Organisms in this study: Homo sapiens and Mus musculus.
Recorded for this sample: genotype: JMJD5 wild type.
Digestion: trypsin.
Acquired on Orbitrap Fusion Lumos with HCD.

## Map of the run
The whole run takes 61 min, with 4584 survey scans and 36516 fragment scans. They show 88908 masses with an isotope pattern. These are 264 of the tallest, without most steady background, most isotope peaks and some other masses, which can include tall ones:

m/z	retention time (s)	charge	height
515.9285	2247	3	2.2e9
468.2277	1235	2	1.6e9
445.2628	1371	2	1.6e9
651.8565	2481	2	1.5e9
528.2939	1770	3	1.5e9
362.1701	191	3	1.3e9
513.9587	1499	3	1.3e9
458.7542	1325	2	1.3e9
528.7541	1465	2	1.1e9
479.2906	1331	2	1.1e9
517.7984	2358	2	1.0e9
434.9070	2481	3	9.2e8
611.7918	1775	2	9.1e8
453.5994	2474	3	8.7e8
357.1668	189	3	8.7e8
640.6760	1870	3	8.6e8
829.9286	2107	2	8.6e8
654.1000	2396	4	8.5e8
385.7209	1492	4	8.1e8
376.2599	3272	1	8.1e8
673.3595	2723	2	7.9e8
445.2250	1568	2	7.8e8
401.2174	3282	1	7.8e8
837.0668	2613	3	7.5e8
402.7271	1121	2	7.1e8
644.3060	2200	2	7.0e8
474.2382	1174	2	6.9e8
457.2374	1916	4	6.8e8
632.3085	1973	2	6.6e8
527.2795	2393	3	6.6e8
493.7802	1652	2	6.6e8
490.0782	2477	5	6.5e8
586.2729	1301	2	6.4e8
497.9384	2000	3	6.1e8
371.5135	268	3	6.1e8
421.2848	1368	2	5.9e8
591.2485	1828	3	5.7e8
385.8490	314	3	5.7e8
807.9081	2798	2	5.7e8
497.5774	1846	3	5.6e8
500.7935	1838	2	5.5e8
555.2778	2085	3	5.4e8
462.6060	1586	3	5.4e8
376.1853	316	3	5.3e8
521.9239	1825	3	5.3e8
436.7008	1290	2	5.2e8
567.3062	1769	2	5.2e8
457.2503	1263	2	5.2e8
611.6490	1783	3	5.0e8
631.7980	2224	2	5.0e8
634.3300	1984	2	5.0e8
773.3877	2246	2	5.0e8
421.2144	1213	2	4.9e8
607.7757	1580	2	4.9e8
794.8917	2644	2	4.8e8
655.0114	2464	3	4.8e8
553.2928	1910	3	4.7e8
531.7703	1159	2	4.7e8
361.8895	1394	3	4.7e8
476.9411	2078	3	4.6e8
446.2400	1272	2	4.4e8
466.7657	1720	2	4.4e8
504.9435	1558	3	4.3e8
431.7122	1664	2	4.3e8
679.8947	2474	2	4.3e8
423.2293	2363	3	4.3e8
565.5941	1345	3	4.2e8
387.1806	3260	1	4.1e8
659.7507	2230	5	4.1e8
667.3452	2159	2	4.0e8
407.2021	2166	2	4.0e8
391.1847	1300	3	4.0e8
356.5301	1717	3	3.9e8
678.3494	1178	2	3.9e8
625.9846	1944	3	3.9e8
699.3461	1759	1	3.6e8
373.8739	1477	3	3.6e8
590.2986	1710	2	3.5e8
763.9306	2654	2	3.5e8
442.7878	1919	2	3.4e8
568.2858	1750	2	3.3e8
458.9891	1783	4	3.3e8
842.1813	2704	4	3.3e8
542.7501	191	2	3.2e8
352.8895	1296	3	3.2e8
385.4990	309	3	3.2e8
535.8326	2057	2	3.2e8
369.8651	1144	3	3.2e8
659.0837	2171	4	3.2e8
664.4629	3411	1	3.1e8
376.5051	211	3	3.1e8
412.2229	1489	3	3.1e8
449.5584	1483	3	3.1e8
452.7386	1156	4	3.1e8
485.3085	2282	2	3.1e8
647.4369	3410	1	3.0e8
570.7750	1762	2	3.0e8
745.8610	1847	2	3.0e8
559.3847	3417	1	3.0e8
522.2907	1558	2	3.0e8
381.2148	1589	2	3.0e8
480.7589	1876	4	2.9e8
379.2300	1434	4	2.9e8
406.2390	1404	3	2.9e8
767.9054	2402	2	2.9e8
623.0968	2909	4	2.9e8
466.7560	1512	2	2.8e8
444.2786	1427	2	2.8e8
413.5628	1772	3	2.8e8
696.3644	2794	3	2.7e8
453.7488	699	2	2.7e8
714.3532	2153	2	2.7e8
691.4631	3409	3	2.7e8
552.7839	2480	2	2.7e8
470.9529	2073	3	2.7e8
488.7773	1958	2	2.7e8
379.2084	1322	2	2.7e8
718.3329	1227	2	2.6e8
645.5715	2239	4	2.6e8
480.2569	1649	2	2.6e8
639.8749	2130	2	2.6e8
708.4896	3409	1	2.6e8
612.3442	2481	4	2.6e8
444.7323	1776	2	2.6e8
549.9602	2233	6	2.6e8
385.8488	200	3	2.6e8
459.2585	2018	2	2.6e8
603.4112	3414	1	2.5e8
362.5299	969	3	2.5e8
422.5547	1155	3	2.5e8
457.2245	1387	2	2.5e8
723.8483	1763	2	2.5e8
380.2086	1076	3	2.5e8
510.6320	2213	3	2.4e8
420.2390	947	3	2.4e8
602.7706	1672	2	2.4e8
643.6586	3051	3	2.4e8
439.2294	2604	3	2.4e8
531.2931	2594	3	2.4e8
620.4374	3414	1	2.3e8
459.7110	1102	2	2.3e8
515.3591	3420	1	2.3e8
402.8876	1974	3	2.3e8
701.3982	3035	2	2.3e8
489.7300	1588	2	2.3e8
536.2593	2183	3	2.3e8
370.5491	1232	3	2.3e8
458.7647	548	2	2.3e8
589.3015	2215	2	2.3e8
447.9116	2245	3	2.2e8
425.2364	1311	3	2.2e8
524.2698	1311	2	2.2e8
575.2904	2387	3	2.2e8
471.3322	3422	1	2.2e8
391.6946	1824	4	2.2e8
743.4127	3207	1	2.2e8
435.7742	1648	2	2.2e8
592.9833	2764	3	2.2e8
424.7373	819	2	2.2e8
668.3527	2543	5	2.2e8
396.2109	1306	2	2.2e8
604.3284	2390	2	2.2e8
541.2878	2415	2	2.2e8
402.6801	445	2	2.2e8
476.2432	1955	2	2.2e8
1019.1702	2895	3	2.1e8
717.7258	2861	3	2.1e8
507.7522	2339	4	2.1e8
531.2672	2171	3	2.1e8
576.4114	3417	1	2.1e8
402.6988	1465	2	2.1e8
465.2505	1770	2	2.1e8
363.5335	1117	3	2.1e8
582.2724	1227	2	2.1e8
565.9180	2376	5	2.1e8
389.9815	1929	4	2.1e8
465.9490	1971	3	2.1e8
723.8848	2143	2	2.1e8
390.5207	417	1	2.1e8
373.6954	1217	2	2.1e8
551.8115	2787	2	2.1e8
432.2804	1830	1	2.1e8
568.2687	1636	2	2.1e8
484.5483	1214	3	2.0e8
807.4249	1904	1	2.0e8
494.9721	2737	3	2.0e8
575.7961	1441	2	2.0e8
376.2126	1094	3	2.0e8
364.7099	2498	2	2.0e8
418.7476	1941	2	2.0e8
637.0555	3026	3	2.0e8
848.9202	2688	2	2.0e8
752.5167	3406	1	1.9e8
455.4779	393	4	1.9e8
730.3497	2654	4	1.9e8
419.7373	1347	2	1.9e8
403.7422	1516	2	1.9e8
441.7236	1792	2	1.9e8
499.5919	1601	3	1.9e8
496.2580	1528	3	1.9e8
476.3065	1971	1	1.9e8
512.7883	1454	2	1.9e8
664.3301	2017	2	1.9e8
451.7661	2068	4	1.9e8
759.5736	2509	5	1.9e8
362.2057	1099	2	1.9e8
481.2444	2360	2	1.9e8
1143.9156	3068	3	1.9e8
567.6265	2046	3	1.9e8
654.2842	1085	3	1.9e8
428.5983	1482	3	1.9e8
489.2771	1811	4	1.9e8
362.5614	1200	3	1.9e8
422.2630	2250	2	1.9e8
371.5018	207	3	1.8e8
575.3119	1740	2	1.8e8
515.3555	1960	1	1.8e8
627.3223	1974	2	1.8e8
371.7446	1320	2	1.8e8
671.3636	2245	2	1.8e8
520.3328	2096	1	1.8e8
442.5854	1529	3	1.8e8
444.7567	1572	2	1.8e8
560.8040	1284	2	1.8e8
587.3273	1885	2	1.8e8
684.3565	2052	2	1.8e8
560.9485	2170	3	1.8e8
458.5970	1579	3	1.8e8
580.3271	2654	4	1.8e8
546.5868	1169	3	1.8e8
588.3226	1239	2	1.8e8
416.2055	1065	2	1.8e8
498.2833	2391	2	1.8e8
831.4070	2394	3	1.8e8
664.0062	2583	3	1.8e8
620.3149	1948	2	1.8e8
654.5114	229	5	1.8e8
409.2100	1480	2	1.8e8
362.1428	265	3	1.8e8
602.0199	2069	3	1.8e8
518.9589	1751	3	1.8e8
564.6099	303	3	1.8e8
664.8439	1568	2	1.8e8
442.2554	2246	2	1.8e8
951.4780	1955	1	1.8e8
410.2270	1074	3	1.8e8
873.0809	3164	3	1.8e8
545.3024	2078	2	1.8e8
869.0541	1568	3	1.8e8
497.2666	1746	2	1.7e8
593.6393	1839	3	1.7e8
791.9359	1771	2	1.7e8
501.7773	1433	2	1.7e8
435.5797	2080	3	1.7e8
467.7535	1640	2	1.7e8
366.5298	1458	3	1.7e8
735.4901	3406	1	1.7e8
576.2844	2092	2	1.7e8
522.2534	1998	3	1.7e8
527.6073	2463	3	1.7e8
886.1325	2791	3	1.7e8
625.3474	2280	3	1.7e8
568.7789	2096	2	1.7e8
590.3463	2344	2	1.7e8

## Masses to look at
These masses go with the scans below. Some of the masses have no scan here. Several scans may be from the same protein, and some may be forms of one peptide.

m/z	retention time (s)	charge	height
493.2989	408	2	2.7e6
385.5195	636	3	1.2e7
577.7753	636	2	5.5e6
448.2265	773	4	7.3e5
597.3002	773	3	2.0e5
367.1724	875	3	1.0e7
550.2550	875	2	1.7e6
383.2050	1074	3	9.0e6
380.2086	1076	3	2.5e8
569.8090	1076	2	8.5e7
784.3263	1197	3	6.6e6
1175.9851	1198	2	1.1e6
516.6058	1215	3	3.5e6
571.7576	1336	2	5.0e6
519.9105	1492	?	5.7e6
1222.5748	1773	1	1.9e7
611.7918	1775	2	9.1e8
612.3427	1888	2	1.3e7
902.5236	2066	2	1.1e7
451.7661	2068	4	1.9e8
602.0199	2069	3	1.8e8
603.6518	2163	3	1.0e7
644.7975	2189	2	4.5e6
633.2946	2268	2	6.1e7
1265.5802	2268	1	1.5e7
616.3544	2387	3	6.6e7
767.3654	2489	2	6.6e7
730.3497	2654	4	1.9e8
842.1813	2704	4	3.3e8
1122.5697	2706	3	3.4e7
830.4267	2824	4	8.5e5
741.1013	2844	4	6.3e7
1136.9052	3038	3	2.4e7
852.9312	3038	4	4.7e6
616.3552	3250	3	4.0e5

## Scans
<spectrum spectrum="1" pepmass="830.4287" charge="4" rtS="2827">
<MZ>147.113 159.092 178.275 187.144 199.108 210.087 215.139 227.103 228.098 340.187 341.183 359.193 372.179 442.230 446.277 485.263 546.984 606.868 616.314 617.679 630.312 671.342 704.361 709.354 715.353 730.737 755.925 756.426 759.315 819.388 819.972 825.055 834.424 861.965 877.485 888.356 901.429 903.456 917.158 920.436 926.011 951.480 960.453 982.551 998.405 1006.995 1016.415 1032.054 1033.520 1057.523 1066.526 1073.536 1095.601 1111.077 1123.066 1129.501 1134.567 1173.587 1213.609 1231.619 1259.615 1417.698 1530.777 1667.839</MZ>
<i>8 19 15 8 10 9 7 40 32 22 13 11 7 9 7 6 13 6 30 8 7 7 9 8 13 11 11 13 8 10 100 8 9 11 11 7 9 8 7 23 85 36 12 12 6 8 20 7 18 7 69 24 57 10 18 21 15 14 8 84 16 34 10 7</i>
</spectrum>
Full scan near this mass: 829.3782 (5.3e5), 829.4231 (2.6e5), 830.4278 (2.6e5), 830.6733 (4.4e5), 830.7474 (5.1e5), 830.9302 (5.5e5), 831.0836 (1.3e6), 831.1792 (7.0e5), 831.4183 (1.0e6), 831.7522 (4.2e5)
Peak labels:
y1 +K: 147.11
y10^2+: 606.87
y14^2+: 819.97
y14^3+: 546.98
y15^2+ +D: 877.49
y16^2+ +P: 926.01
y16^3+: 617.68
y17^2+ +L: 982.55
y19^2+ +PE: 1095.60
y19^3+: 730.74
b7: 759.32
b8 +E: 888.36
b9 +Q: 1016.42
b10 +I: 1129.50
b9-H2O: 998.41
int IPE: 340.19
Candidates, best first:
1. VTEDGEQEQIPELPDPSLEMGILPREIRK 90%

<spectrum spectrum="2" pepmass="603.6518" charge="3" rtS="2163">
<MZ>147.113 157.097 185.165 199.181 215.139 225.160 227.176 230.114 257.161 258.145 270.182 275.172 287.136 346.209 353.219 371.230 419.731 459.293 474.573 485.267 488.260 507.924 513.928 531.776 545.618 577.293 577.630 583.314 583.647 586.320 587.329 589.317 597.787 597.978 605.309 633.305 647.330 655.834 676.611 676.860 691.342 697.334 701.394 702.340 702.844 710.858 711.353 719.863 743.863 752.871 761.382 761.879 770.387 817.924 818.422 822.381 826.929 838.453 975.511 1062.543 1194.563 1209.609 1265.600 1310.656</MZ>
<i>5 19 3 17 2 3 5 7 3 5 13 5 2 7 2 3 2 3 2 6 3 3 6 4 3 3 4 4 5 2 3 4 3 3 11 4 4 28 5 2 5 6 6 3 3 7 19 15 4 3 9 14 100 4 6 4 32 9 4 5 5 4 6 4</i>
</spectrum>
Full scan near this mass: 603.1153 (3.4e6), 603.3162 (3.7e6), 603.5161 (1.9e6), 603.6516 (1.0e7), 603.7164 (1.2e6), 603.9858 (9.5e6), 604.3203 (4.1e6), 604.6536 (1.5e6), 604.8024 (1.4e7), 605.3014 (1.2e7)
Peak labels:
y1 +K: 147.11
y2 +Q: 275.17
y3 +A: 346.21
y4 +L: 459.29
y6 +NQ: 701.39
y7 +H: 838.45
y7^2+: 419.73
y8 +H: 975.51
y8^2+: 488.26
y9 +S: 1062.54
y9^2+: 531.78
y10 +F: 1209.61
y10^2+: 605.31
y11 +T: 1310.66
y11^2+: 655.83
y12^2+ +Q: 719.86
y13^2+ +T: 770.39
y13^3+: 513.93
y14^2+ +I: 826.93
b1 +(+43.01)-L: 157.10
b2 +I: 270.18
b3 +T: 371.23
y2-H2O: 257.16
y2-NH3: 258.15
y12-H2O^2+: 710.86
y12-NH3^2+: 711.35
y13-H2O^2+: 761.38
y13-NH3^2+: 761.88
y14-H2O^2+: 817.92
y14-NH3^2+: 818.42
b3-H2O: 353.22
b5-NH3: 583.31
precursor-NH3^3+: 597.98
int IT: 215.14
int TQ: 230.11
Candidates, best first:
1. (+43.01)-LITQTFSHHNQLAQK 85%

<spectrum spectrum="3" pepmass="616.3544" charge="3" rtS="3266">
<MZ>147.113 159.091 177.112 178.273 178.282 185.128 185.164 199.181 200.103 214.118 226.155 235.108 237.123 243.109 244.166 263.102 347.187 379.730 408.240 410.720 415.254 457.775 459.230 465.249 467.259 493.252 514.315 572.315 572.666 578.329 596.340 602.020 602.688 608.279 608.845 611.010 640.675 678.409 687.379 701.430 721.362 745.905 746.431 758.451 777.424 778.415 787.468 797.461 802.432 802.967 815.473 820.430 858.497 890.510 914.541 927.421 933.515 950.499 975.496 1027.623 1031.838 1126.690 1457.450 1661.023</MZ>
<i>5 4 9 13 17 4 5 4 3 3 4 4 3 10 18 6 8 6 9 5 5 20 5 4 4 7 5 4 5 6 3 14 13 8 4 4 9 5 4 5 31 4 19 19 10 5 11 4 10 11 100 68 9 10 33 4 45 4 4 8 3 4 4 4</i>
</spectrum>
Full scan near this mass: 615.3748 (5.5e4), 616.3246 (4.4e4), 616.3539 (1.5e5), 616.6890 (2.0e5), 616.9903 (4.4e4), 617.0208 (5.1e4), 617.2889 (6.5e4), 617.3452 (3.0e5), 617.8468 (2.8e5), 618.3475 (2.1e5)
Peak labels:
y1 +K: 147.11
y2 +P: 244.17
y6: 701.43
y7 +G: 758.45
y7^2+: 379.73
y8 +G: 815.47
y8^2+: 408.24
y9 +V: 914.54
y9^2+: 457.78
y10 +L: 1027.62
y10^2+: 514.32
y11 +V: 1126.69
y14^2+ +HDL: 746.43
b2 +(+43.01)-AQ: 243.11
b4 +IH: 493.25
b5 +D: 608.28
b6 +L: 721.36
b7 +V: 820.43
b7^2+: 410.72
b8 +L: 933.52
b8^2+: 467.26
b14^2+: 745.91
y2-H2O: 226.16
y8-H2O: 797.46
y16-NH3^2+: 858.50
int VGG: 214.12
Candidates, best first:
1. (+43.01)-AQIHDLVLVGGSTRIPK 80%

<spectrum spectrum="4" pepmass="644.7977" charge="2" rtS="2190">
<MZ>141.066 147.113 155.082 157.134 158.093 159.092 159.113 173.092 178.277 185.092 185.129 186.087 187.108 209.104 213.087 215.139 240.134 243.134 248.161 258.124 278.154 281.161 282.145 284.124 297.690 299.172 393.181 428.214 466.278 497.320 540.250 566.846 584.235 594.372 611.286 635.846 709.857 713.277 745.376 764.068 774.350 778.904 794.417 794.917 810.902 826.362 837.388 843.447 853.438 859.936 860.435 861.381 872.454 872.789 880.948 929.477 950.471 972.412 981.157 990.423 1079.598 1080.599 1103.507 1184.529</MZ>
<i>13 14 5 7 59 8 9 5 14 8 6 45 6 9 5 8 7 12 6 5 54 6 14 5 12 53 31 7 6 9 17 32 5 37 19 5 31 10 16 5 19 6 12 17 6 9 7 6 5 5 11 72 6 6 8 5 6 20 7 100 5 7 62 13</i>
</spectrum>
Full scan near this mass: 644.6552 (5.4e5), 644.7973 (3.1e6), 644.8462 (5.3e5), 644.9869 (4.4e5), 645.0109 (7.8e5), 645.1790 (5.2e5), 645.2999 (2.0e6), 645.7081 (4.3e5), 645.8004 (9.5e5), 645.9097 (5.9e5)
Peak labels:
y1 +K: 147.11
y2 +M: 278.15
y3 +N(+0.98): 393.18
y4 +F: 540.25
y5 +A: 611.29
y6 +Y: 774.35
y7 +S: 861.38
y8 +E: 990.42
y9 +L: 1103.51
b2 +NA: 186.09
b3 +L: 299.17
b4 +E: 428.21
y8-H2O: 972.41
b3-H2O: 281.16
b3-NH3: 282.15
a2: 158.09
int AL-CO: 157.13
int AL: 185.13
int LE-CO: 215.14
int LE: 243.13
Candidates, best first:
1. NALESYAFN(+0.98)MK 99%

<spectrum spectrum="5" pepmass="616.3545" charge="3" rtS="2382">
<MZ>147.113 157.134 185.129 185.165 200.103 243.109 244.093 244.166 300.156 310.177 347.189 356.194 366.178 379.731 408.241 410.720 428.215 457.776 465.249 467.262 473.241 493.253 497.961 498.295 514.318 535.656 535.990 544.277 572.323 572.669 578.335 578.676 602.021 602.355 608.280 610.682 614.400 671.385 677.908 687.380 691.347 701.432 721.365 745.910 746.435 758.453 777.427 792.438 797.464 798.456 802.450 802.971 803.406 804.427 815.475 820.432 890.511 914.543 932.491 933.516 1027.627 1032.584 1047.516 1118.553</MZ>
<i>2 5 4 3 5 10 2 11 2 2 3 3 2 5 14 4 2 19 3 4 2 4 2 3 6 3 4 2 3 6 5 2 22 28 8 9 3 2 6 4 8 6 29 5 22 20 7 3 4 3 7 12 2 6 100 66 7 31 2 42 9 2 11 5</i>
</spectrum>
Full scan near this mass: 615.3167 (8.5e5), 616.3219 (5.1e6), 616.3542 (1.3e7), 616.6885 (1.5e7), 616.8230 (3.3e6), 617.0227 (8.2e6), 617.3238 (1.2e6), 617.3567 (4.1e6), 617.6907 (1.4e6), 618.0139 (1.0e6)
Peak labels:
y1 +K: 147.11
y2 +P: 244.17
y5 +TRI: 614.40
y6 +S: 701.43
y7 +G: 758.45
y7^2+: 379.73
y8 +G: 815.48
y8^2+: 408.24
y9 +V: 914.54
y9^2+: 457.78
y10 +L: 1027.63
y10^2+: 514.32
y13^2+ +DLV: 677.91
y14^2+ +H: 746.44
y14^3+: 497.96
y15^3+ +I: 535.66
b2 +(+43.01)-AQ: 243.11
b3 +I: 356.19
b4 +H: 493.25
b5 +D: 608.28
b6 +L: 721.37
b7 +V: 820.43
b7^2+: 410.72
b8 +L: 933.52
b8^2+: 467.26
b9 +V: 1032.58
b14^2+: 745.91
b15^2+ +I: 802.45
y8-H2O: 797.46
y8-NH3: 798.46
b7-NH3: 803.41
a7: 792.44
precursor-NH3^3+: 610.68
int IHD: 366.18
int HDLV: 465.25
y14^3+ M+1: 498.30
y15^3+ M+1: 535.99
Candidates, best first:
1. (+43.01)-AQIHDLVLVGGSTRIPK 70%

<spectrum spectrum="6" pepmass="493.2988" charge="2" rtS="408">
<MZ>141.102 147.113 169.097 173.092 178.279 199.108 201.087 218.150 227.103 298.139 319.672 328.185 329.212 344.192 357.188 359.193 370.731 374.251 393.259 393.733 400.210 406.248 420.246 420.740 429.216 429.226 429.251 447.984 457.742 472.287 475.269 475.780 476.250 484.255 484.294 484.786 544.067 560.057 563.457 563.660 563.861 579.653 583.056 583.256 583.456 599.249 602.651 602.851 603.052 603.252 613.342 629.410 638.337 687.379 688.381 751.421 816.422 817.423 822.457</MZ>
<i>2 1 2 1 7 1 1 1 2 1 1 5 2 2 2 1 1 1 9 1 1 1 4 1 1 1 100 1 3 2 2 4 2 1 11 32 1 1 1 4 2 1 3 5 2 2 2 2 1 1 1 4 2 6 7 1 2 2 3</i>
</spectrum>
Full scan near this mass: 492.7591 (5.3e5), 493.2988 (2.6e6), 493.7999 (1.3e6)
Peak labels:
y1 +K: 147.11
y2 +A: 218.15
y6: 629.41
y7^2+ +R: 393.26
b2 +AE: 201.09
b3 +R: 357.19
b6^2+ +AAR: 328.19
b8^2+ +LA: 420.25
b6-NH3: 638.34
b6-NH3^2+: 319.67
b7-NH3: 751.42
b8-NH3: 822.46
a2: 173.09
precursor-H2O^2+: 484.29
precursor-NH3^2+: 484.79
Candidates, best first:
1. AERAARLAK 98%

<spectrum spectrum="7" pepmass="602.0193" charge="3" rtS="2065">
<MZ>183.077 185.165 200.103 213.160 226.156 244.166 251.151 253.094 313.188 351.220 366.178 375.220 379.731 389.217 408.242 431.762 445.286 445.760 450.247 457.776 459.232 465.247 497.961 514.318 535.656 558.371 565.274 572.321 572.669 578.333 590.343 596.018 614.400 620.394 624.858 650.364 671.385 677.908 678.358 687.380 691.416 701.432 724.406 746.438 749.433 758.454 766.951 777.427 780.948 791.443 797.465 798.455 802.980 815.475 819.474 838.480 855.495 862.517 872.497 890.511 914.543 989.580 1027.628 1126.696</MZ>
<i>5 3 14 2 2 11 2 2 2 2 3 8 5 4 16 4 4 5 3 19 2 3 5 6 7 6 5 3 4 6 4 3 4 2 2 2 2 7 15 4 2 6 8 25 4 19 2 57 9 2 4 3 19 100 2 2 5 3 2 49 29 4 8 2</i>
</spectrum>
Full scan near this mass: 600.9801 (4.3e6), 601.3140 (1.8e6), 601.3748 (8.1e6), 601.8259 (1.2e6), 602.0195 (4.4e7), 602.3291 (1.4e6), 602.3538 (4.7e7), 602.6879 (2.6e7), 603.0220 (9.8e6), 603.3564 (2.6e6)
Peak labels:
y2 +PK: 244.17
y5 +TRI: 614.40
y6 +S: 701.43
y6^2+: 351.22
y7 +G: 758.45
y7^2+: 379.73
y8 +G: 815.48
y8^2+: 408.24
y9 +V: 914.54
y9^2+: 457.78
y10 +L: 1027.63
y10^2+: 514.32
y11 +V: 1126.70
y12^2+ +L: 620.39
y13^2+ +D: 677.91
y14^2+ +H: 746.44
y14^3+: 497.96
y15^2+ +I: 802.98
y15^3+: 535.66
b2 +AQ: 200.10
b3 +I: 313.19
b4 +H: 450.25
b5 +D: 565.27
b6 +L: 678.36
b7 +V: 777.43
b7^2+: 389.22
b8 +L: 890.51
b8^2+: 445.76
b9 +V: 989.58
b14^2+: 724.41
b15^2+ +I: 780.95
y2-H2O: 226.16
y8-H2O: 797.47
y8-NH3: 798.46
b2-NH3: 183.08
b8-H2O: 872.50
a6: 650.36
a7: 749.43
a8: 862.52
precursor-H2O^3+: 596.02
int LV-CO: 185.17
int LV: 213.16
int IH: 251.15
int HD: 253.09
int IHD: 366.18
int HDLV: 465.25
Candidates, best first:
1. AQIHDLVLVGGSTRIPK 99%

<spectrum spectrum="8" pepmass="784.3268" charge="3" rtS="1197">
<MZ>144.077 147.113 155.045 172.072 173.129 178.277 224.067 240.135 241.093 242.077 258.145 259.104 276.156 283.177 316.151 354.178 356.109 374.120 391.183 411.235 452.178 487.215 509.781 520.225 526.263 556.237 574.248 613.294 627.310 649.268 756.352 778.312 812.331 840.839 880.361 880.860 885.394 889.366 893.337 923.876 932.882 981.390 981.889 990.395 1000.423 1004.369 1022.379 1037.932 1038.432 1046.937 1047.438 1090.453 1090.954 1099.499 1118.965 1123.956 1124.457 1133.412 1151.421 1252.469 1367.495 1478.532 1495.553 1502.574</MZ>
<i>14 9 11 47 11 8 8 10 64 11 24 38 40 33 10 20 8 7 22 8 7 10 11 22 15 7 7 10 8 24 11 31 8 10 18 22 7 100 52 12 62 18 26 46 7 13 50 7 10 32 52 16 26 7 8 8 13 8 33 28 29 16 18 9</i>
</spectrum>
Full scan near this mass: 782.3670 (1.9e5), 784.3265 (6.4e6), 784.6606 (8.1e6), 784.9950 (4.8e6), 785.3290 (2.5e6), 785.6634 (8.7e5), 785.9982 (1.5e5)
Peak labels:
y1 +K: 147.11
y2 +E: 276.16
y3 +D: 391.18
y4 +E: 520.23
y5 +E: 649.27
y6 +E: 778.31
y7 +D: 893.34
y8 +E: 1022.38
y9 +E: 1151.42
y10 +T: 1252.47
y11 +D: 1367.50
y12 +Q: 1495.55
y13^2+ +K: 812.33
y14^2+ +G: 840.84
y15^2+ +P: 889.37
y16^2+ +S: 932.88
y17^2+ +D: 990.40
y18^2+ +L: 1046.94
y19^2+ +S: 1090.45
y20^2+ +G: 1118.97
b2 +NG: 172.07
b3 +S: 259.10
b5 +LD: 487.22
b6 +S: 574.25
b11: 1099.50
y2-H2O: 258.15
y8-H2O: 1004.37
y9-H2O: 1133.41
y12-NH3: 1478.53
y15-H2O^2+: 880.36
y15-NH3^2+: 880.86
y16-H2O^2+: 923.88
y17-H2O^2+: 981.39
y17-NH3^2+: 981.89
y18-H2O^2+: 1037.93
b2-NH3: 155.05
b3-H2O: 241.09
b3-NH3: 242.08
b4-H2O: 354.18
b6-H2O: 556.24
a2: 144.08
int PGK: 283.18
int SLD: 316.15
int EED-H2O: 356.11
int EED: 374.12
int PGKQ: 411.24
int PGKQD: 526.26
int PGKQDT: 627.31
y18-H2O^2+ M+1: 1038.43
y18^2+ M+1: 1047.44
y19^2+ M+1: 1090.95
Candidates, best first:
1. NGSLDSPGKQDTEEDEEEDEK 99%

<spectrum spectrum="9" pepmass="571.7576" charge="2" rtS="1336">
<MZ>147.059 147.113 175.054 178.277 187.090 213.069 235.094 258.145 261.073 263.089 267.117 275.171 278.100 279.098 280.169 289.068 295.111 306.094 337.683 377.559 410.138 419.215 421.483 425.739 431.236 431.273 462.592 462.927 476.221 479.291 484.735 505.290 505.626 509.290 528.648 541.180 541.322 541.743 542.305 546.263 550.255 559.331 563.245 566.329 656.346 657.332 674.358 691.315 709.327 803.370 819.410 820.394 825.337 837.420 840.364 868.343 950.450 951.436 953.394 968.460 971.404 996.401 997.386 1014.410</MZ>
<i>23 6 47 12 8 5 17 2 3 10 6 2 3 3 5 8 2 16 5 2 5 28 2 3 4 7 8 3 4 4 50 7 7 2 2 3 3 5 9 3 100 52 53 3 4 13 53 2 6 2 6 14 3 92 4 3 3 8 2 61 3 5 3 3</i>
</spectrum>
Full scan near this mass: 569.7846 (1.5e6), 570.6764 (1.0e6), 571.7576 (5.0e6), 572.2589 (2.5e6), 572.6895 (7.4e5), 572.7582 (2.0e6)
Peak labels:
y1 +K: 147.11
y2 +Q: 275.17
y3 +R: 431.27
y4 +Q: 559.33
y4^2+: 280.17
y5 +D: 674.36
y5^2+: 337.68
y6 +Y: 837.42
y6^2+: 419.22
y7 +M: 968.46
y7^2+: 484.74
b1 +(+43.01)-M: 175.05
b2 +M: 306.09
b6: 868.34
b7 +Q: 996.40
y2-NH3: 258.15
y4-H2O: 541.32
y4-NH3: 542.31
y5-H2O: 656.35
y5-NH3: 657.33
y6-H2O: 819.41
y6-NH3: 820.39
y7-H2O: 950.45
y7-NH3: 951.44
y7-NH3^2+: 476.22
a1: 147.06
a2: 278.10
precursor-NH3^2+: 563.25
int MY-CO: 267.12
int YD: 279.10
int MY: 295.11
int MYD: 410.14
Candidates, best first:
1. (+43.01)-MMYDQRQK 90%

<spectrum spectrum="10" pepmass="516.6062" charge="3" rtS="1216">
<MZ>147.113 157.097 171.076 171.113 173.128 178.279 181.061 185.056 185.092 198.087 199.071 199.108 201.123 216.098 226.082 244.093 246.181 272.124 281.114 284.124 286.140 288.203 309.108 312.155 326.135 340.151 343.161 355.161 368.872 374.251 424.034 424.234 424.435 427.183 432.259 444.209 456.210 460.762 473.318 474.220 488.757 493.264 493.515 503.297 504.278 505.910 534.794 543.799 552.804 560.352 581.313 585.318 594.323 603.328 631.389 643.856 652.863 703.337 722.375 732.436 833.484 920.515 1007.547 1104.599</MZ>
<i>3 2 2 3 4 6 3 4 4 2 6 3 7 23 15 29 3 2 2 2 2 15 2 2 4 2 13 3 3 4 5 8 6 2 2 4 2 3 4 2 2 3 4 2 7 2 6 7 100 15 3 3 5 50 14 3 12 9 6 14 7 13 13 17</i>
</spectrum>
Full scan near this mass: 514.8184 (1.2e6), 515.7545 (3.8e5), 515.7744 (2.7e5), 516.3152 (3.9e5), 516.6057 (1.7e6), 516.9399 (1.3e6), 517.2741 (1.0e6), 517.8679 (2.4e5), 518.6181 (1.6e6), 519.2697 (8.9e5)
Peak labels:
y1 +K: 147.11
y3 +AR: 374.25
y4 +V: 473.32
y5 +S: 560.35
y6 +A: 631.39
y7 +T: 732.44
y8 +T: 833.48
y9 +S: 920.52
y9^2+: 460.76
y10 +S: 1007.55
y10^2+: 504.28
y11 +P: 1104.60
y11^2+: 552.80
y12^2+ +T: 603.33
y13^2+ +V: 652.86
b2 +NE: 244.09
b3 +V: 343.16
b4 +T: 444.21
y11-H2O^2+: 543.80
y12-H2O^2+: 594.32
y13-H2O^2+: 643.86
b2-H2O: 226.08
b3-NH3: 326.14
b4-NH3: 427.18
a2: 216.10
int PS-CO: 157.10
int VA: 171.11
int VT-CO: 173.13
int PS: 185.09
int TP: 199.11
int VT: 201.12
int PSS: 272.12
int TPS: 286.14
int PSSTT: 474.22
Candidates, best first:
1. NEVTPSSTTASVARK 99%

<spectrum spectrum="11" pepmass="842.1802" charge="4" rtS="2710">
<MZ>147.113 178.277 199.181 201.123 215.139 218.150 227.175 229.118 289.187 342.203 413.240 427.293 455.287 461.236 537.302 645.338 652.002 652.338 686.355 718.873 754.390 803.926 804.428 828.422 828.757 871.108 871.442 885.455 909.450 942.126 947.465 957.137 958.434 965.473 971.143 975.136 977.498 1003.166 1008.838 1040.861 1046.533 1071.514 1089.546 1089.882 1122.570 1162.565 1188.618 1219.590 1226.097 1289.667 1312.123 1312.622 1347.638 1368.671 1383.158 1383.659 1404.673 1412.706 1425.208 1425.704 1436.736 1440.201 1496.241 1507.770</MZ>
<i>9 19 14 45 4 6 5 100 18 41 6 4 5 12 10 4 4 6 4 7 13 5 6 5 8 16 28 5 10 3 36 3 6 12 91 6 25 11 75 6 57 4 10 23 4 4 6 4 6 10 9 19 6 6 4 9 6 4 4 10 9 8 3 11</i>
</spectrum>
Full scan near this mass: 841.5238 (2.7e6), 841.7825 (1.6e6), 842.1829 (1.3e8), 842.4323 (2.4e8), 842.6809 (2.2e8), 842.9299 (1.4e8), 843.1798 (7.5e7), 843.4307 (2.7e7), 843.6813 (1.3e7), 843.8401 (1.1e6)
Peak labels:
y1 +K: 147.11
y2 +A: 218.15
y3 +A: 289.19
y5 +GD: 461.24
y10^2+: 537.30
y11 +D: 1188.62
y12 +T: 1289.67
y12^2+: 645.34
y13 +F: 1436.74
y13^2+: 718.87
y14 +A: 1507.77
y14^2+: 754.39
y15^2+ +V: 803.93
y16^2+ +Y: 885.46
y18^2+ +PS: 977.50
y18^3+: 652.00
y23^3+: 828.42
y24^3+ +Q: 871.11
y25^3+ +D: 909.45
y26^3+ +N: 947.47
y27^3+ +A: 971.14
y28^3+ +I: 1008.84
y29^3+ +I: 1046.53
b2 +VE: 229.12
b3 +I: 342.20
b4 +I: 455.29
b13: 1412.71
b20^2+: 1089.55
a2: 201.12
a4: 427.29
precursor^3+: 1122.57
int II-CO: 199.18
int II: 227.18
y18^3+ M+1: 652.34
y15^2+ M+1: 804.43
y23^3+ M+1: 828.76
y24^3+ M+1: 871.44
Candidates, best first:
1. VEIIANDQGNRTTPSYVAFTDTERLIGDAAK 99%

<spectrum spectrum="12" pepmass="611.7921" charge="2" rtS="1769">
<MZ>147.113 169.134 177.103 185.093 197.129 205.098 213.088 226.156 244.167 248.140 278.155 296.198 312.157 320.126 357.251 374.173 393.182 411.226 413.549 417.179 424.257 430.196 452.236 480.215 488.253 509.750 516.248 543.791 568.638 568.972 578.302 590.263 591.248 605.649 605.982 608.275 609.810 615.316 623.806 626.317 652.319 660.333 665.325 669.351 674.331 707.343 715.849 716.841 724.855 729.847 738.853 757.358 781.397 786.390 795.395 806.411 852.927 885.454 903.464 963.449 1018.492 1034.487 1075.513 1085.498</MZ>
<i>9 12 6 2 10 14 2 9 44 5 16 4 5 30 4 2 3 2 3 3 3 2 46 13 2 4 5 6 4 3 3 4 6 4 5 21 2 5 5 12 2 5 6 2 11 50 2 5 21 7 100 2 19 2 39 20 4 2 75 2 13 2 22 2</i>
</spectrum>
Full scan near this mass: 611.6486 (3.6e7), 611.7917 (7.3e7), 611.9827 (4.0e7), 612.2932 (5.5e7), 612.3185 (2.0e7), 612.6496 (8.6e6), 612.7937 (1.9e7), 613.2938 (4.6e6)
Peak labels:
y1 +K: 147.11
y2 +M: 278.16
y3 +D: 393.18
y4 +S: 480.22
y5 +Q: 608.28
y6 +V: 707.34
y7 +V: 806.41
y8 +P: 903.46
y8^2+: 452.24
y9 +D: 1018.49
y9^2+: 509.75
y10 +G: 1075.51
b2 +FG: 205.10
b3 +D: 320.13
b4 +P: 417.18
b5 +V: 516.25
b6 +V: 615.32
y5-H2O: 590.26
y5-NH3: 591.25
y8-H2O: 885.45
a2: 177.10
a5: 488.25
int PV-CO: 169.13
int DP-CO: 185.09
int PV: 197.13
int DP: 213.09
int PVV: 296.20
int DPV: 312.16
int DPVV: 411.23
int PVVQ: 424.26
int VQSD: 430.20
int PVVQSD: 626.32
Candidates, best first:
1. FGDPVVQSDMK 99%

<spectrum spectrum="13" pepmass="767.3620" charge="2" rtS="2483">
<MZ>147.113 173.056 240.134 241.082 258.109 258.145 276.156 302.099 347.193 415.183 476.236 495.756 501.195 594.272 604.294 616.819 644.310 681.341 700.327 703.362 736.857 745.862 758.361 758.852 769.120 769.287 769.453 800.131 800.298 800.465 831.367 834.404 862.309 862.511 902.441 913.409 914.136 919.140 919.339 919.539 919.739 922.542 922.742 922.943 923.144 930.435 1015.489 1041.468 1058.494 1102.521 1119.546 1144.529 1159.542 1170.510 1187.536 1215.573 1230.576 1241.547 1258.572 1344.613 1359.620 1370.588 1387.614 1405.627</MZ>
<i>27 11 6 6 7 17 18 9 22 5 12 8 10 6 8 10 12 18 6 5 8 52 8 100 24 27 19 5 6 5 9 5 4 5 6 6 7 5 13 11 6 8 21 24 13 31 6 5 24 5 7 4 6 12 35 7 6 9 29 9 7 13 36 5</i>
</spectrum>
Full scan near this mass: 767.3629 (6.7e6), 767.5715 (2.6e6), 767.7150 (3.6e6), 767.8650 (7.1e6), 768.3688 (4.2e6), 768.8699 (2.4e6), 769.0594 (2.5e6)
Peak labels:
y1 +K: 147.11
y2 +E: 276.16
y3 +A: 347.19
y4 +E: 476.24
y5 +Q: 604.29
y6 +V: 703.36
y7 +M: 834.40
y8^2+ +R: 495.76
y9 +E: 1119.55
y10^2+ +I: 616.82
y11^2+ +E: 681.34
b1 +(+43.01)-E: 173.06
b2 +E: 302.10
b3 +I: 415.18
b5 +ER: 700.33
b6 +M: 831.37
b7 +V: 930.44
b8 +Q: 1058.49
b9 +E: 1187.54
b9^2+: 594.27
b10 +A: 1258.57
b11 +E: 1387.61
y2-H2O: 258.15
y9-NH3: 1102.52
b7-NH3: 913.41
b8-NH3: 1041.47
b9-NH3: 1170.51
b10-NH3: 1241.55
b11-NH3: 1370.59
a7: 902.44
a9: 1159.54
a10: 1230.58
a11: 1359.62
precursor-H2O^2+: 758.36
precursor-NH3^2+: 758.85
int QE: 258.11
Candidates, best first:
1. (+43.01)-EEIERMVQEAEK 90%

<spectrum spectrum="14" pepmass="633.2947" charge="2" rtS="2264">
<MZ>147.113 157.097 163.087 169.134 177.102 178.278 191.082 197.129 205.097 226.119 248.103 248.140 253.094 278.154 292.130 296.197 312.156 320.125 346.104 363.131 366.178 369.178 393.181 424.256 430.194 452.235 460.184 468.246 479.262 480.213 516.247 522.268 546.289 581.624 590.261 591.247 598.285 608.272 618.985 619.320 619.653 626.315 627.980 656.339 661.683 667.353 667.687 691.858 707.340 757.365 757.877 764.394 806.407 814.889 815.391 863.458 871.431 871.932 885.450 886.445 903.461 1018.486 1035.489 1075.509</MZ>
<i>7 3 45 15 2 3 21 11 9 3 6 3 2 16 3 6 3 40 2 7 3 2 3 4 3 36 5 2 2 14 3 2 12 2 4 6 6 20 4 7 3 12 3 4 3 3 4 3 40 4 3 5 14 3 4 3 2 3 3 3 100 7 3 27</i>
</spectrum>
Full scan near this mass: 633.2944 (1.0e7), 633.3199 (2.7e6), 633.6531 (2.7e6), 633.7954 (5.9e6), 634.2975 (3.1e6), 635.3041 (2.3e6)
Relative to scan 12, this peptide measures about 43.01 Da heavier. Recurring here: scan 12's y4, y5, y6, y7, y8, y8^2+, y9 and y10. Shifted by that mass: that scan's b2 to 248.10, b3 to 363.13, b4 to 460.18.
Peak labels:
y1 +K: 147.11
y2 +M: 278.15
y3 +D: 393.18
y4 +S: 480.21
y5 +Q: 608.27
y6 +V: 707.34
y7 +V: 806.41
y8 +P: 903.46
y8^2+: 452.24
y9 +D: 1018.49
y10 +G: 1075.51
b1 +(+43.01)-F: 191.08
b2 +G: 248.10
b3 +D: 363.13
b4 +P: 460.18
y5-H2O: 590.26
y5-NH3: 591.25
y8-H2O: 885.45
a1: 163.09
int PV-CO: 169.13
int PV: 197.13
int PVV: 296.20
int DPV: 312.16
int GDPV: 369.18
int PVVQ: 424.26
int VQSD: 430.19
int PVVQSD: 626.32
y8-H2O M+1: 886.45
Candidates, best first:
1. (+43.01)-FGDPVVQSDMK 90%

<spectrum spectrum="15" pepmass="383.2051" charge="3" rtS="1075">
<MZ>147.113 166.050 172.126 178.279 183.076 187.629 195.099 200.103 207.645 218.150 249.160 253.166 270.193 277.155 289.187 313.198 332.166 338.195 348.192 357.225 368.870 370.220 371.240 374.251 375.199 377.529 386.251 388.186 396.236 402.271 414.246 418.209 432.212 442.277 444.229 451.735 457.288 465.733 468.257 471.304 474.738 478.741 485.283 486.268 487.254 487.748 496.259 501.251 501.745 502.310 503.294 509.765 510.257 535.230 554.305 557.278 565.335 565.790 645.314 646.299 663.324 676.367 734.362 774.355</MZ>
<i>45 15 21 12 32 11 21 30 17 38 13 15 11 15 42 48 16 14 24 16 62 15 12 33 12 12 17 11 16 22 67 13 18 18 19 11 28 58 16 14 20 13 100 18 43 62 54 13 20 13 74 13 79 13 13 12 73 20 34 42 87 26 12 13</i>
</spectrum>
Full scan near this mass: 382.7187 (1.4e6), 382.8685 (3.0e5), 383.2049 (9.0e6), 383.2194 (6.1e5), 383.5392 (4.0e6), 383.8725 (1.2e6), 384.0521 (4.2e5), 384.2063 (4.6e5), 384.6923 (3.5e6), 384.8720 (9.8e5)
Peak labels:
y1 +K: 147.11
y2 +A: 218.15
y3 +R: 374.25
y3^2+: 187.63
y4 +E: 503.29
y5 +C(+57.02): 663.32
y5^2+: 332.17
y6 +A: 734.36
y7^2+ +T: 418.21
y8^2+ +R: 496.26
b2 +(+43.01)-LR: 313.20
b3 +T: 414.25
b4 +A: 485.28
b5 +C(+57.02): 645.31
b6 +E: 774.36
b7^2+ +R: 465.73
b8^2+ +A: 501.25
y3-NH3: 357.23
y4-NH3: 486.27
y5-NH3: 646.30
y8-H2O^2+: 487.25
y8-NH3^2+: 487.75
b3-H2O: 396.24
b4-NH3: 468.26
a3: 386.25
a4: 457.29
precursor-NH3^3+: 377.53
Candidates, best first:
1. (+43.01)-LRTAC(+57.02)ERAK 90%

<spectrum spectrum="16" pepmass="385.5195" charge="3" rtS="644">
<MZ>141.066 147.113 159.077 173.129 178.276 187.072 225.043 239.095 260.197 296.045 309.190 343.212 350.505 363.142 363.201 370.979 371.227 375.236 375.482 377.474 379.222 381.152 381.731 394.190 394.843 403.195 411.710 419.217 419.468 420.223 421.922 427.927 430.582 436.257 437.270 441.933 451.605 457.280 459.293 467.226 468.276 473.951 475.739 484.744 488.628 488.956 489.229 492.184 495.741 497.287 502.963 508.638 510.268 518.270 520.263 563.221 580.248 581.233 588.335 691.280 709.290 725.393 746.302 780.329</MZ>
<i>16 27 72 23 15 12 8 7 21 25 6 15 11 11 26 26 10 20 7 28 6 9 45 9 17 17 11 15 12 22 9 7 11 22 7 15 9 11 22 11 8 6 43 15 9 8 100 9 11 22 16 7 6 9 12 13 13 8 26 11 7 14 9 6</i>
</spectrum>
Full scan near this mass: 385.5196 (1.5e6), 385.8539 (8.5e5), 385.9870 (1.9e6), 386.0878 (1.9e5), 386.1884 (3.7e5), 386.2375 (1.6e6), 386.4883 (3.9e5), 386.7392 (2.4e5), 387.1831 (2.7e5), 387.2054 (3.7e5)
Peak labels:
y1 +K: 147.11
y2 +L: 260.20
y4 +AQ: 459.29
y5 +E: 588.34
y6 +H: 725.39
y6^2+: 363.20
y7^2+ +N: 420.22
y8^2+ +E: 484.74
y9^2+ +A: 520.26
b2 +DA: 187.07
y3-NH3: 371.23
y7-NH3^2+: 411.71
y8-H2O^2+: 475.74
a2: 159.08
int ENH-H2O: 363.14
int ENH: 381.15
Candidates, best first:
1. DAENHEAQLK 99%

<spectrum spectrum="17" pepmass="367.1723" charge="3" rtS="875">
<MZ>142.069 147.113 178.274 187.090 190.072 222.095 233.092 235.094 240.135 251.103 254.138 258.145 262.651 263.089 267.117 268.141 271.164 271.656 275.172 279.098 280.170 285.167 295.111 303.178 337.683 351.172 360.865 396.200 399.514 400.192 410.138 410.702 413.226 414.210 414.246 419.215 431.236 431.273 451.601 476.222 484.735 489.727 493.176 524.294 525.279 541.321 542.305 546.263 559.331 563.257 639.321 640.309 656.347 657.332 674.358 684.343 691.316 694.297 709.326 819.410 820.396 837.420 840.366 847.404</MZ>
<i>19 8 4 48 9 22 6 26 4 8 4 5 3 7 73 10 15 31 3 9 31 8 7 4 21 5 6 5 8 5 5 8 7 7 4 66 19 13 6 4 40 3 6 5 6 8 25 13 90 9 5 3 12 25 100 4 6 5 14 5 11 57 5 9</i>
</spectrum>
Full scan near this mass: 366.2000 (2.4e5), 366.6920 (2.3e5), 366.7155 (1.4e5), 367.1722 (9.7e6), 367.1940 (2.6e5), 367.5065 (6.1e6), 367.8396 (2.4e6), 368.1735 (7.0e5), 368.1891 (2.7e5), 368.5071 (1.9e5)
Relative to scan 9, the neutral mass is about 43.01 Da lighter. The peaks in common include that scan's y3, y4, y4^2+, y5, y5^2+, y6, y6^2+ and y7^2+. Moved by the same mass: scan 9's b2 to 263.09.
Peak labels:
y1 +K: 147.11
y2 +Q: 275.17
y3 +R: 431.27
y4 +Q: 559.33
y4^2+: 280.17
y5 +D: 674.36
y5^2+: 337.68
y6 +Y: 837.42
y6^2+: 419.22
y7^2+ +M: 484.74
b2 +MM: 263.09
y2-NH3: 258.15
y3-NH3: 414.25
y4-H2O: 541.32
y4-NH3: 542.31
y4-NH3^2+: 271.66
y5-H2O: 656.35
y5-NH3: 657.33
y6-H2O: 819.41
y6-NH3: 820.40
y6-NH3^2+: 410.70
y7-NH3^2+: 476.22
a2: 235.09
int YD-CO: 251.10
int MY-CO: 267.12
int YD: 279.10
int QR: 285.17
int MY: 295.11
int DQR: 400.19
int MYD: 410.14
int QRQ: 413.23
int YDQR: 563.26
Candidates, best first:
1. MMYDQRQK 99%

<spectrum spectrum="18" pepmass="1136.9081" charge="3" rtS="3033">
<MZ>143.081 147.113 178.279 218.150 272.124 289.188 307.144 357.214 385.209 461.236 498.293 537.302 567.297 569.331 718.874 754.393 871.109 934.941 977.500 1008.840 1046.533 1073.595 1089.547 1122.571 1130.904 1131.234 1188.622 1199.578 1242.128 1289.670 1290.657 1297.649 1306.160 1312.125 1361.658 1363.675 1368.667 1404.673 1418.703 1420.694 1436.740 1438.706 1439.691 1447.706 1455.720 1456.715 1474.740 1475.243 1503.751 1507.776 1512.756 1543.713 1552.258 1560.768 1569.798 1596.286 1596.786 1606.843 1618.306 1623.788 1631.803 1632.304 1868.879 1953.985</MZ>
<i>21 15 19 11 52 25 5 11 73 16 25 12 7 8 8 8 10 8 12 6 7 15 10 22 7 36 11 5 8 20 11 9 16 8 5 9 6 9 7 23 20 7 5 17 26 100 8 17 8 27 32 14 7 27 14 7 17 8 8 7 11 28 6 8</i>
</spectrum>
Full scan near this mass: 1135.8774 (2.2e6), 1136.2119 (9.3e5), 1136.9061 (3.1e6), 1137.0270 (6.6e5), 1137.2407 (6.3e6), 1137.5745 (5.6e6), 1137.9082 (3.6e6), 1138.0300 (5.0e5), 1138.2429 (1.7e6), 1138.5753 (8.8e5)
Against scan 11, this peptide measures about 43.01 Da heavier. Shared peaks include that scan's y12, y13, y13^2+, y14, y14^2+, y18^2+, y28^3+ and y29^3+. Moved by the same mass: that scan's b2 to 272.12, b3 to 385.21, b4 to 498.29, b13 to 1455.72.
Peak labels:
y1 +K: 147.11
y2 +A: 218.15
y3 +A: 289.19
y5 +GD: 461.24
y10: 1073.60
y10^2+: 537.30
y11 +D: 1188.62
y12 +T: 1289.67
y13 +F: 1436.74
y13^2+: 718.87
y14 +A: 1507.78
y14^2+: 754.39
y15 +V: 1606.84
y18 +PSY: 1953.99
y18^2+: 977.50
y23^2+: 1242.13
y24^2+ +Q: 1306.16
y25^2+ +D: 1363.68
y26^2+ +N: 1420.69
y28^2+ +IA: 1512.76
y28^3+: 1008.84
y29^3+ +I: 1046.53
y30^3+ +E: 1089.55
b1 +(+43.01)-V: 143.08
b2 +E: 272.12
b3 +I: 385.21
b4 +I: 498.29
b5 +A: 569.33
b13: 1455.72
b24^2+: 1361.66
b26^2+ +LI: 1474.74
b28^2+ +GD: 1560.77
b29^2+ +A: 1596.29
b30^2+ +A: 1631.80
y24-NH3^2+: 1297.65
y27-NH3^2+: 1447.71
y28-H2O^2+: 1503.75
b13-NH3: 1438.71
b28-NH3^2+: 1552.26
a3: 357.21
precursor-H2O^3+: 1130.90
precursor-NH3^3+: 1131.23
b26^2+ M+1: 1475.24
b29^2+ M+1: 1596.79
b30^2+ M+1: 1632.30
Candidates, best first:
1. (+43.01)-VEIIANDQGNRTTPSYVAFTDTERLIGDAAK 85%

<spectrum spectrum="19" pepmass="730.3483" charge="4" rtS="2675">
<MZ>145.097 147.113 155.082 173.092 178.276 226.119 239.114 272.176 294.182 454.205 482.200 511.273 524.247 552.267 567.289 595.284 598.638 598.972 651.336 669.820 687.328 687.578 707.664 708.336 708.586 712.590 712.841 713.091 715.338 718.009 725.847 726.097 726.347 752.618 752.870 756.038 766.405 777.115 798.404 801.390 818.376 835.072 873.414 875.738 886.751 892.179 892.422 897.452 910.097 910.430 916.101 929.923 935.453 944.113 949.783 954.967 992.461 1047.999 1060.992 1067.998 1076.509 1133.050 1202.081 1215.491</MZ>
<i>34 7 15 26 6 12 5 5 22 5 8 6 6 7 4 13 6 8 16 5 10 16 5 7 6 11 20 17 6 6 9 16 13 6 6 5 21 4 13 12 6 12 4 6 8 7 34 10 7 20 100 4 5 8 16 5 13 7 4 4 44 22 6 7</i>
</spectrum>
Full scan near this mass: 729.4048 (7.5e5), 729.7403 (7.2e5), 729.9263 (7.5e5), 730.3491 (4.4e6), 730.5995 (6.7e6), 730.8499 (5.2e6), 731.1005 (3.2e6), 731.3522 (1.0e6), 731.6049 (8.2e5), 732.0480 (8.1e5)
Peak labels:
y1 +K: 147.11
y2 +F: 294.18
y4 +EE: 552.27
y5 +V: 651.34
y6 +F: 798.40
y12^2+: 766.41
y12^3+: 511.27
y14^2+ +FD: 897.45
y14^3+: 598.64
y15^2+ +D: 954.97
y17^2+ +GE: 1048.00
y18^2+ +G: 1076.51
y18^3+: 718.01
y19^2+ +L: 1133.05
y20^3+ +H: 801.39
y21^3+ +T: 835.07
y22^3+ +D: 873.41
y23^3+ +G: 892.42
y24^3+ +A: 916.10
y24^4+: 687.33
y25^3+ +T: 949.78
y25^4+: 712.59
b2 +AT: 173.09
b19^2+: 992.46
b20^2+ +H: 1060.99
b20^3+: 707.66
b24^3+: 875.74
y18-NH3^2+: 1068.00
b2-H2O: 155.08
b3-H2O: 226.12
a2: 145.10
precursor-H2O^4+: 725.85
precursor-NH3^4+: 726.10
int TH: 239.11
y14^3+ M+1: 598.97
y24^4+ M+1: 687.58
y25^4+ M+1: 712.84
y25^4+ M+2: 713.09
precursor-NH3^4+ M+1: 726.35
Candidates, best first:
1. ATAGDTHLGGEDFDNRLVNHFVEEFK 99%

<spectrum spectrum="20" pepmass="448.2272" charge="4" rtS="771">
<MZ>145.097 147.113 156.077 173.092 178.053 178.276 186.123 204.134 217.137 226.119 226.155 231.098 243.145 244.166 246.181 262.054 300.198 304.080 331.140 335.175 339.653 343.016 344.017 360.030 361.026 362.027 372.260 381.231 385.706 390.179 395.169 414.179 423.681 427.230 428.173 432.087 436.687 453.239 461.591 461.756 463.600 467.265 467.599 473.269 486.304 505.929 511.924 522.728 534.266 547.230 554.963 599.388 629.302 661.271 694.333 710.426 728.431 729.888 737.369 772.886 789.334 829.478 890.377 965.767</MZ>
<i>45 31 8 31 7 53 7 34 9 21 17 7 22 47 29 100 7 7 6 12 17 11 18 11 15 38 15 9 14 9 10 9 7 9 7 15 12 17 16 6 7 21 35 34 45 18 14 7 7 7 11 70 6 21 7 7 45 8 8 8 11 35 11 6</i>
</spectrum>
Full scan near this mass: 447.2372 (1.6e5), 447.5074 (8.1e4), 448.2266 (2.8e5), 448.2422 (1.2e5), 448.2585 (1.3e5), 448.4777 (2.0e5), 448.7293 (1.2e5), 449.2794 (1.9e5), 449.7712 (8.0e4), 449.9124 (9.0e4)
Peak labels:
y1 +K: 147.11
y2 +P: 244.17
y3 +K: 372.26
y4 +N: 486.30
y5 +I: 599.39
y5^2+: 300.20
y6 +E: 728.43
y7 +T: 829.48
b2 +AT: 173.09
y2-H2O: 226.16
y6-H2O: 710.43
b9-H2O^2+: 522.73
a2: 145.10
int C(+57.02)TRE: 547.23
Candidates, best first:
1. ATC(+57.02)TRENQTEINKPK 99%

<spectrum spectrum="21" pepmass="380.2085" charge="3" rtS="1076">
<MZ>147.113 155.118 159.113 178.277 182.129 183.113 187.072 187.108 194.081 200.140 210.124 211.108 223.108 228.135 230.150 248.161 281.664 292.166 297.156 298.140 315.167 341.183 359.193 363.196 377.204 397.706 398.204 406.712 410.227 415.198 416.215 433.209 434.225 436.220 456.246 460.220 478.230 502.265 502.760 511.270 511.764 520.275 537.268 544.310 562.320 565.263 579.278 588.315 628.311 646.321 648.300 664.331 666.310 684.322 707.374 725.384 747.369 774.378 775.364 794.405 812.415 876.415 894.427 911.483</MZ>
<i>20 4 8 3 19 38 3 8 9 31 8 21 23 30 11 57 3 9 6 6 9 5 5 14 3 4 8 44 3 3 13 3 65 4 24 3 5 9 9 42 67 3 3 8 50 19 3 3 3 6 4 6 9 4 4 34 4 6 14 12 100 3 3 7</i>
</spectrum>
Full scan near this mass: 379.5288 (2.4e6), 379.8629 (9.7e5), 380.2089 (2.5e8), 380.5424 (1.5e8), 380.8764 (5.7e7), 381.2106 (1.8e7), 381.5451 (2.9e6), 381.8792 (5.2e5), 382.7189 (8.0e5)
Peak labels:
y1 +K: 147.11
y2 +T: 248.16
y3 +E: 377.20
y4 +G: 434.23
y5 +K: 562.32
y5^2+: 281.66
y6 +Y: 725.38
y6^2+: 363.20
y7 +S: 812.42
y7^2+: 406.71
y8 +V: 911.48
y8^2+: 456.25
y9^2+ +Q: 520.28
b2 +VQ: 228.14
y2-H2O: 230.15
y3-H2O: 359.19
y4-H2O: 416.22
y5-H2O: 544.31
y6-H2O: 707.37
y7-H2O: 794.41
y7-H2O^2+: 397.71
y9-H2O^2+: 511.27
y9-NH3^2+: 511.76
b2-H2O: 210.12
b2-NH3: 211.11
a2: 200.14
int VS-CO: 159.11
int GE: 187.07
int VS: 187.11
int YK: 292.17
int QVS-H2O: 297.16
int QVS: 315.17
int SYKG: 436.22
int QVSY: 478.23
Candidates, best first:
1. VQVSYKGETK 99%

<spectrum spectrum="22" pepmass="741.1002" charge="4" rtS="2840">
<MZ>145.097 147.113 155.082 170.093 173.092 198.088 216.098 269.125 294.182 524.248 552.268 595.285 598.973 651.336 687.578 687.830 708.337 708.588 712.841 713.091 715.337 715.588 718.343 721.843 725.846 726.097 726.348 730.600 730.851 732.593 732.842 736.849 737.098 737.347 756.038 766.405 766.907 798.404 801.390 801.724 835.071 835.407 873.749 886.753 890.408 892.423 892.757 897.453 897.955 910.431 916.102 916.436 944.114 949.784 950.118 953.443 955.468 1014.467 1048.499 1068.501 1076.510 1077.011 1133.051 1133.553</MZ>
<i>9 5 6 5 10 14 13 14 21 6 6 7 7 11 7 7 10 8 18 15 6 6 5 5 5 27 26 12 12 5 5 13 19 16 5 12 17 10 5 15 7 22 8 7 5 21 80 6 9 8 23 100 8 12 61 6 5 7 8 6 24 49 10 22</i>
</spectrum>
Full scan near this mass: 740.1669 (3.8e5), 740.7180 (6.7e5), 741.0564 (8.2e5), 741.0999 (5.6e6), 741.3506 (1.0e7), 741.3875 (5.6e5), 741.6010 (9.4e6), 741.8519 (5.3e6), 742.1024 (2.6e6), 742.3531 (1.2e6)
Against scan 19, this peptide measures about 43.01 Da heavier. The peaks in common include that scan's y14^2+, y18^2+, y19^2+, y20^3+, y21^3+, y23^3+, y24^3+ and y25^3+. Shifted by that mass: scan 19's b2 to 216.10.
Peak labels:
y1 +K: 147.11
y2 +F: 294.18
y4 +EE: 552.27
y5 +V: 651.34
y6 +F: 798.40
y12^2+: 766.41
y14^2+ +FD: 897.45
y18^2+: 1076.51
y19^2+ +L: 1133.05
y20^3+ +H: 801.39
y21^3+ +T: 835.07
y23^3+ +GD: 892.42
y24^3+ +A: 916.10
y25^3+ +T: 949.78
b2 +(+43.01)-AT: 216.10
b2-H2O: 198.09
b3-H2O: 269.13
precursor-NH3^4+: 736.85
precursor-NH3^4+ M+1: 737.10
precursor-NH3^4+ M+2: 737.35
y12^2+ M+1: 766.91
y20^3+ M+1: 801.72
y14^2+ M+1: 897.96
y18^2+ M+1: 1077.01
y19^2+ M+1: 1133.55
Candidates, best first:
1. (+43.01)-ATAGDTHLGGEDFDNRLVNHFVEEFK 80%

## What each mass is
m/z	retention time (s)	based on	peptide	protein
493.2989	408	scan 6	AERAARLAK	NUDC
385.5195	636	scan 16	DAENHEAQLK	NUDC
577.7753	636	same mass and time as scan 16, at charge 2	DAENHEAQLK	NUDC
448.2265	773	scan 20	ATC(+57.02)TRENQTEINKPK	ASPM
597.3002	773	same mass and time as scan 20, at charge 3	ATC(+57.02)TRENQTEINKPK	ASPM
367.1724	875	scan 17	MMYDQRQK	NUDC
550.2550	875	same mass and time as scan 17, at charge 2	MMYDQRQK	NUDC
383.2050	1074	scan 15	(+43.01)-LRTAC(+57.02)ERAK	HSPA1A (or a close relative)
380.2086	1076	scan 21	VQVSYKGETK	HSPA1A
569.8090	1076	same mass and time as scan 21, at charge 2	VQVSYKGETK	HSPA1A
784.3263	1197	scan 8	NGSLDSPGKQDTEEDEEEDEK	NUDC
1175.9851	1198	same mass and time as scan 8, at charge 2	NGSLDSPGKQDTEEDEEEDEK	NUDC
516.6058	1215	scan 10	NEVTPSSTTASVARK	ASPM
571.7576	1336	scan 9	(+43.01)-MMYDQRQK	NUDC
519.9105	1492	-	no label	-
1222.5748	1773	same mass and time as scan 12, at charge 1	FGDPVVQSDMK	HSPA1A
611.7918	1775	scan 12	FGDPVVQSDMK	HSPA1A
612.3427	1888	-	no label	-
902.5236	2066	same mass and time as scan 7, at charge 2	AQIHDLVLVGGSTRIPK	HSPA1A (or a close relative)
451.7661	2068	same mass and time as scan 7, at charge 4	AQIHDLVLVGGSTRIPK	HSPA1A (or a close relative)
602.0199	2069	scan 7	AQIHDLVLVGGSTRIPK	HSPA1A (or a close relative)
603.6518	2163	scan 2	(+43.01)-LITQTFSHHNQLAQK	NUDC
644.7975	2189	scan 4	NALESYAFN(+0.98)MK	HSPA1A (or a close relative)
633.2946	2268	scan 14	(+43.01)-FGDPVVQSDMK	HSPA1A
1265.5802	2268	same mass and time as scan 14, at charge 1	(+43.01)-FGDPVVQSDMK	HSPA1A
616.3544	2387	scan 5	(+43.01)-AQIHDLVLVGGSTRIPK (uncertain)	HSPA1A (or a close relative), if the peptide is right
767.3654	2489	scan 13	(+43.01)-EEIERMVQEAEK	HSPA1A
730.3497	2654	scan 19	ATAGDTHLGGEDFDNRLVNHFVEEFK	HSPA1A
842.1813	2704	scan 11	VEIIANDQGNRTTPSYVAFTDTERLIGDAAK	HSPA1A (or a close relative)
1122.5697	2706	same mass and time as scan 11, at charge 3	VEIIANDQGNRTTPSYVAFTDTERLIGDAAK	HSPA1A (or a close relative)
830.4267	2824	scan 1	VTEDGEQEQIPELPDPSLEMGILPREIRK	POLA1
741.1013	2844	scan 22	(+43.01)-ATAGDTHLGGEDFDNRLVNHFVEEFK (uncertain)	HSPA1A, if the peptide is right
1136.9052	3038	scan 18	(+43.01)-VEIIANDQGNRTTPSYVAFTDTERLIGDAAK	HSPA1A (or a close relative)
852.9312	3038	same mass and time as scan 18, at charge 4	(+43.01)-VEIIANDQGNRTTPSYVAFTDTERLIGDAAK	HSPA1A (or a close relative)
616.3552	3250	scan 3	(+43.01)-AQIHDLVLVGGSTRIPK (uncertain)	HSPA1A (or a close relative), if the peptide is right

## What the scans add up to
- Scans 2, 6, 8, 9, 16 and 17: 5 peptides of Nuclear migration protein nudC (NUDC, Q9Y266). These scans cover residues 54-68, 85-93, 124-154 and 290-297 of its 331 residues.
- Scans 4, 7, 11, 12, 13, 14, 15, 18, 19 and 21: 8 peptides of Heat shock 70 kDa protein 1A (HSPA1A, P0DMV8). These scans cover residues 26-56, 78-88, 103-112, 221-246, 263-271, 329-345, 513-524 and 540-550 of its 641 residues. 4 of the peptides could also come from a close relative. Scans 3, 5 and 22 may belong here too.
- Scans 10 and 20: 2 peptides of Abnormal spindle-like microcephaly-associated protein (ASPM, Q8IZT6). These scans cover residues 502-516 and 560-574 of its 3477 residues.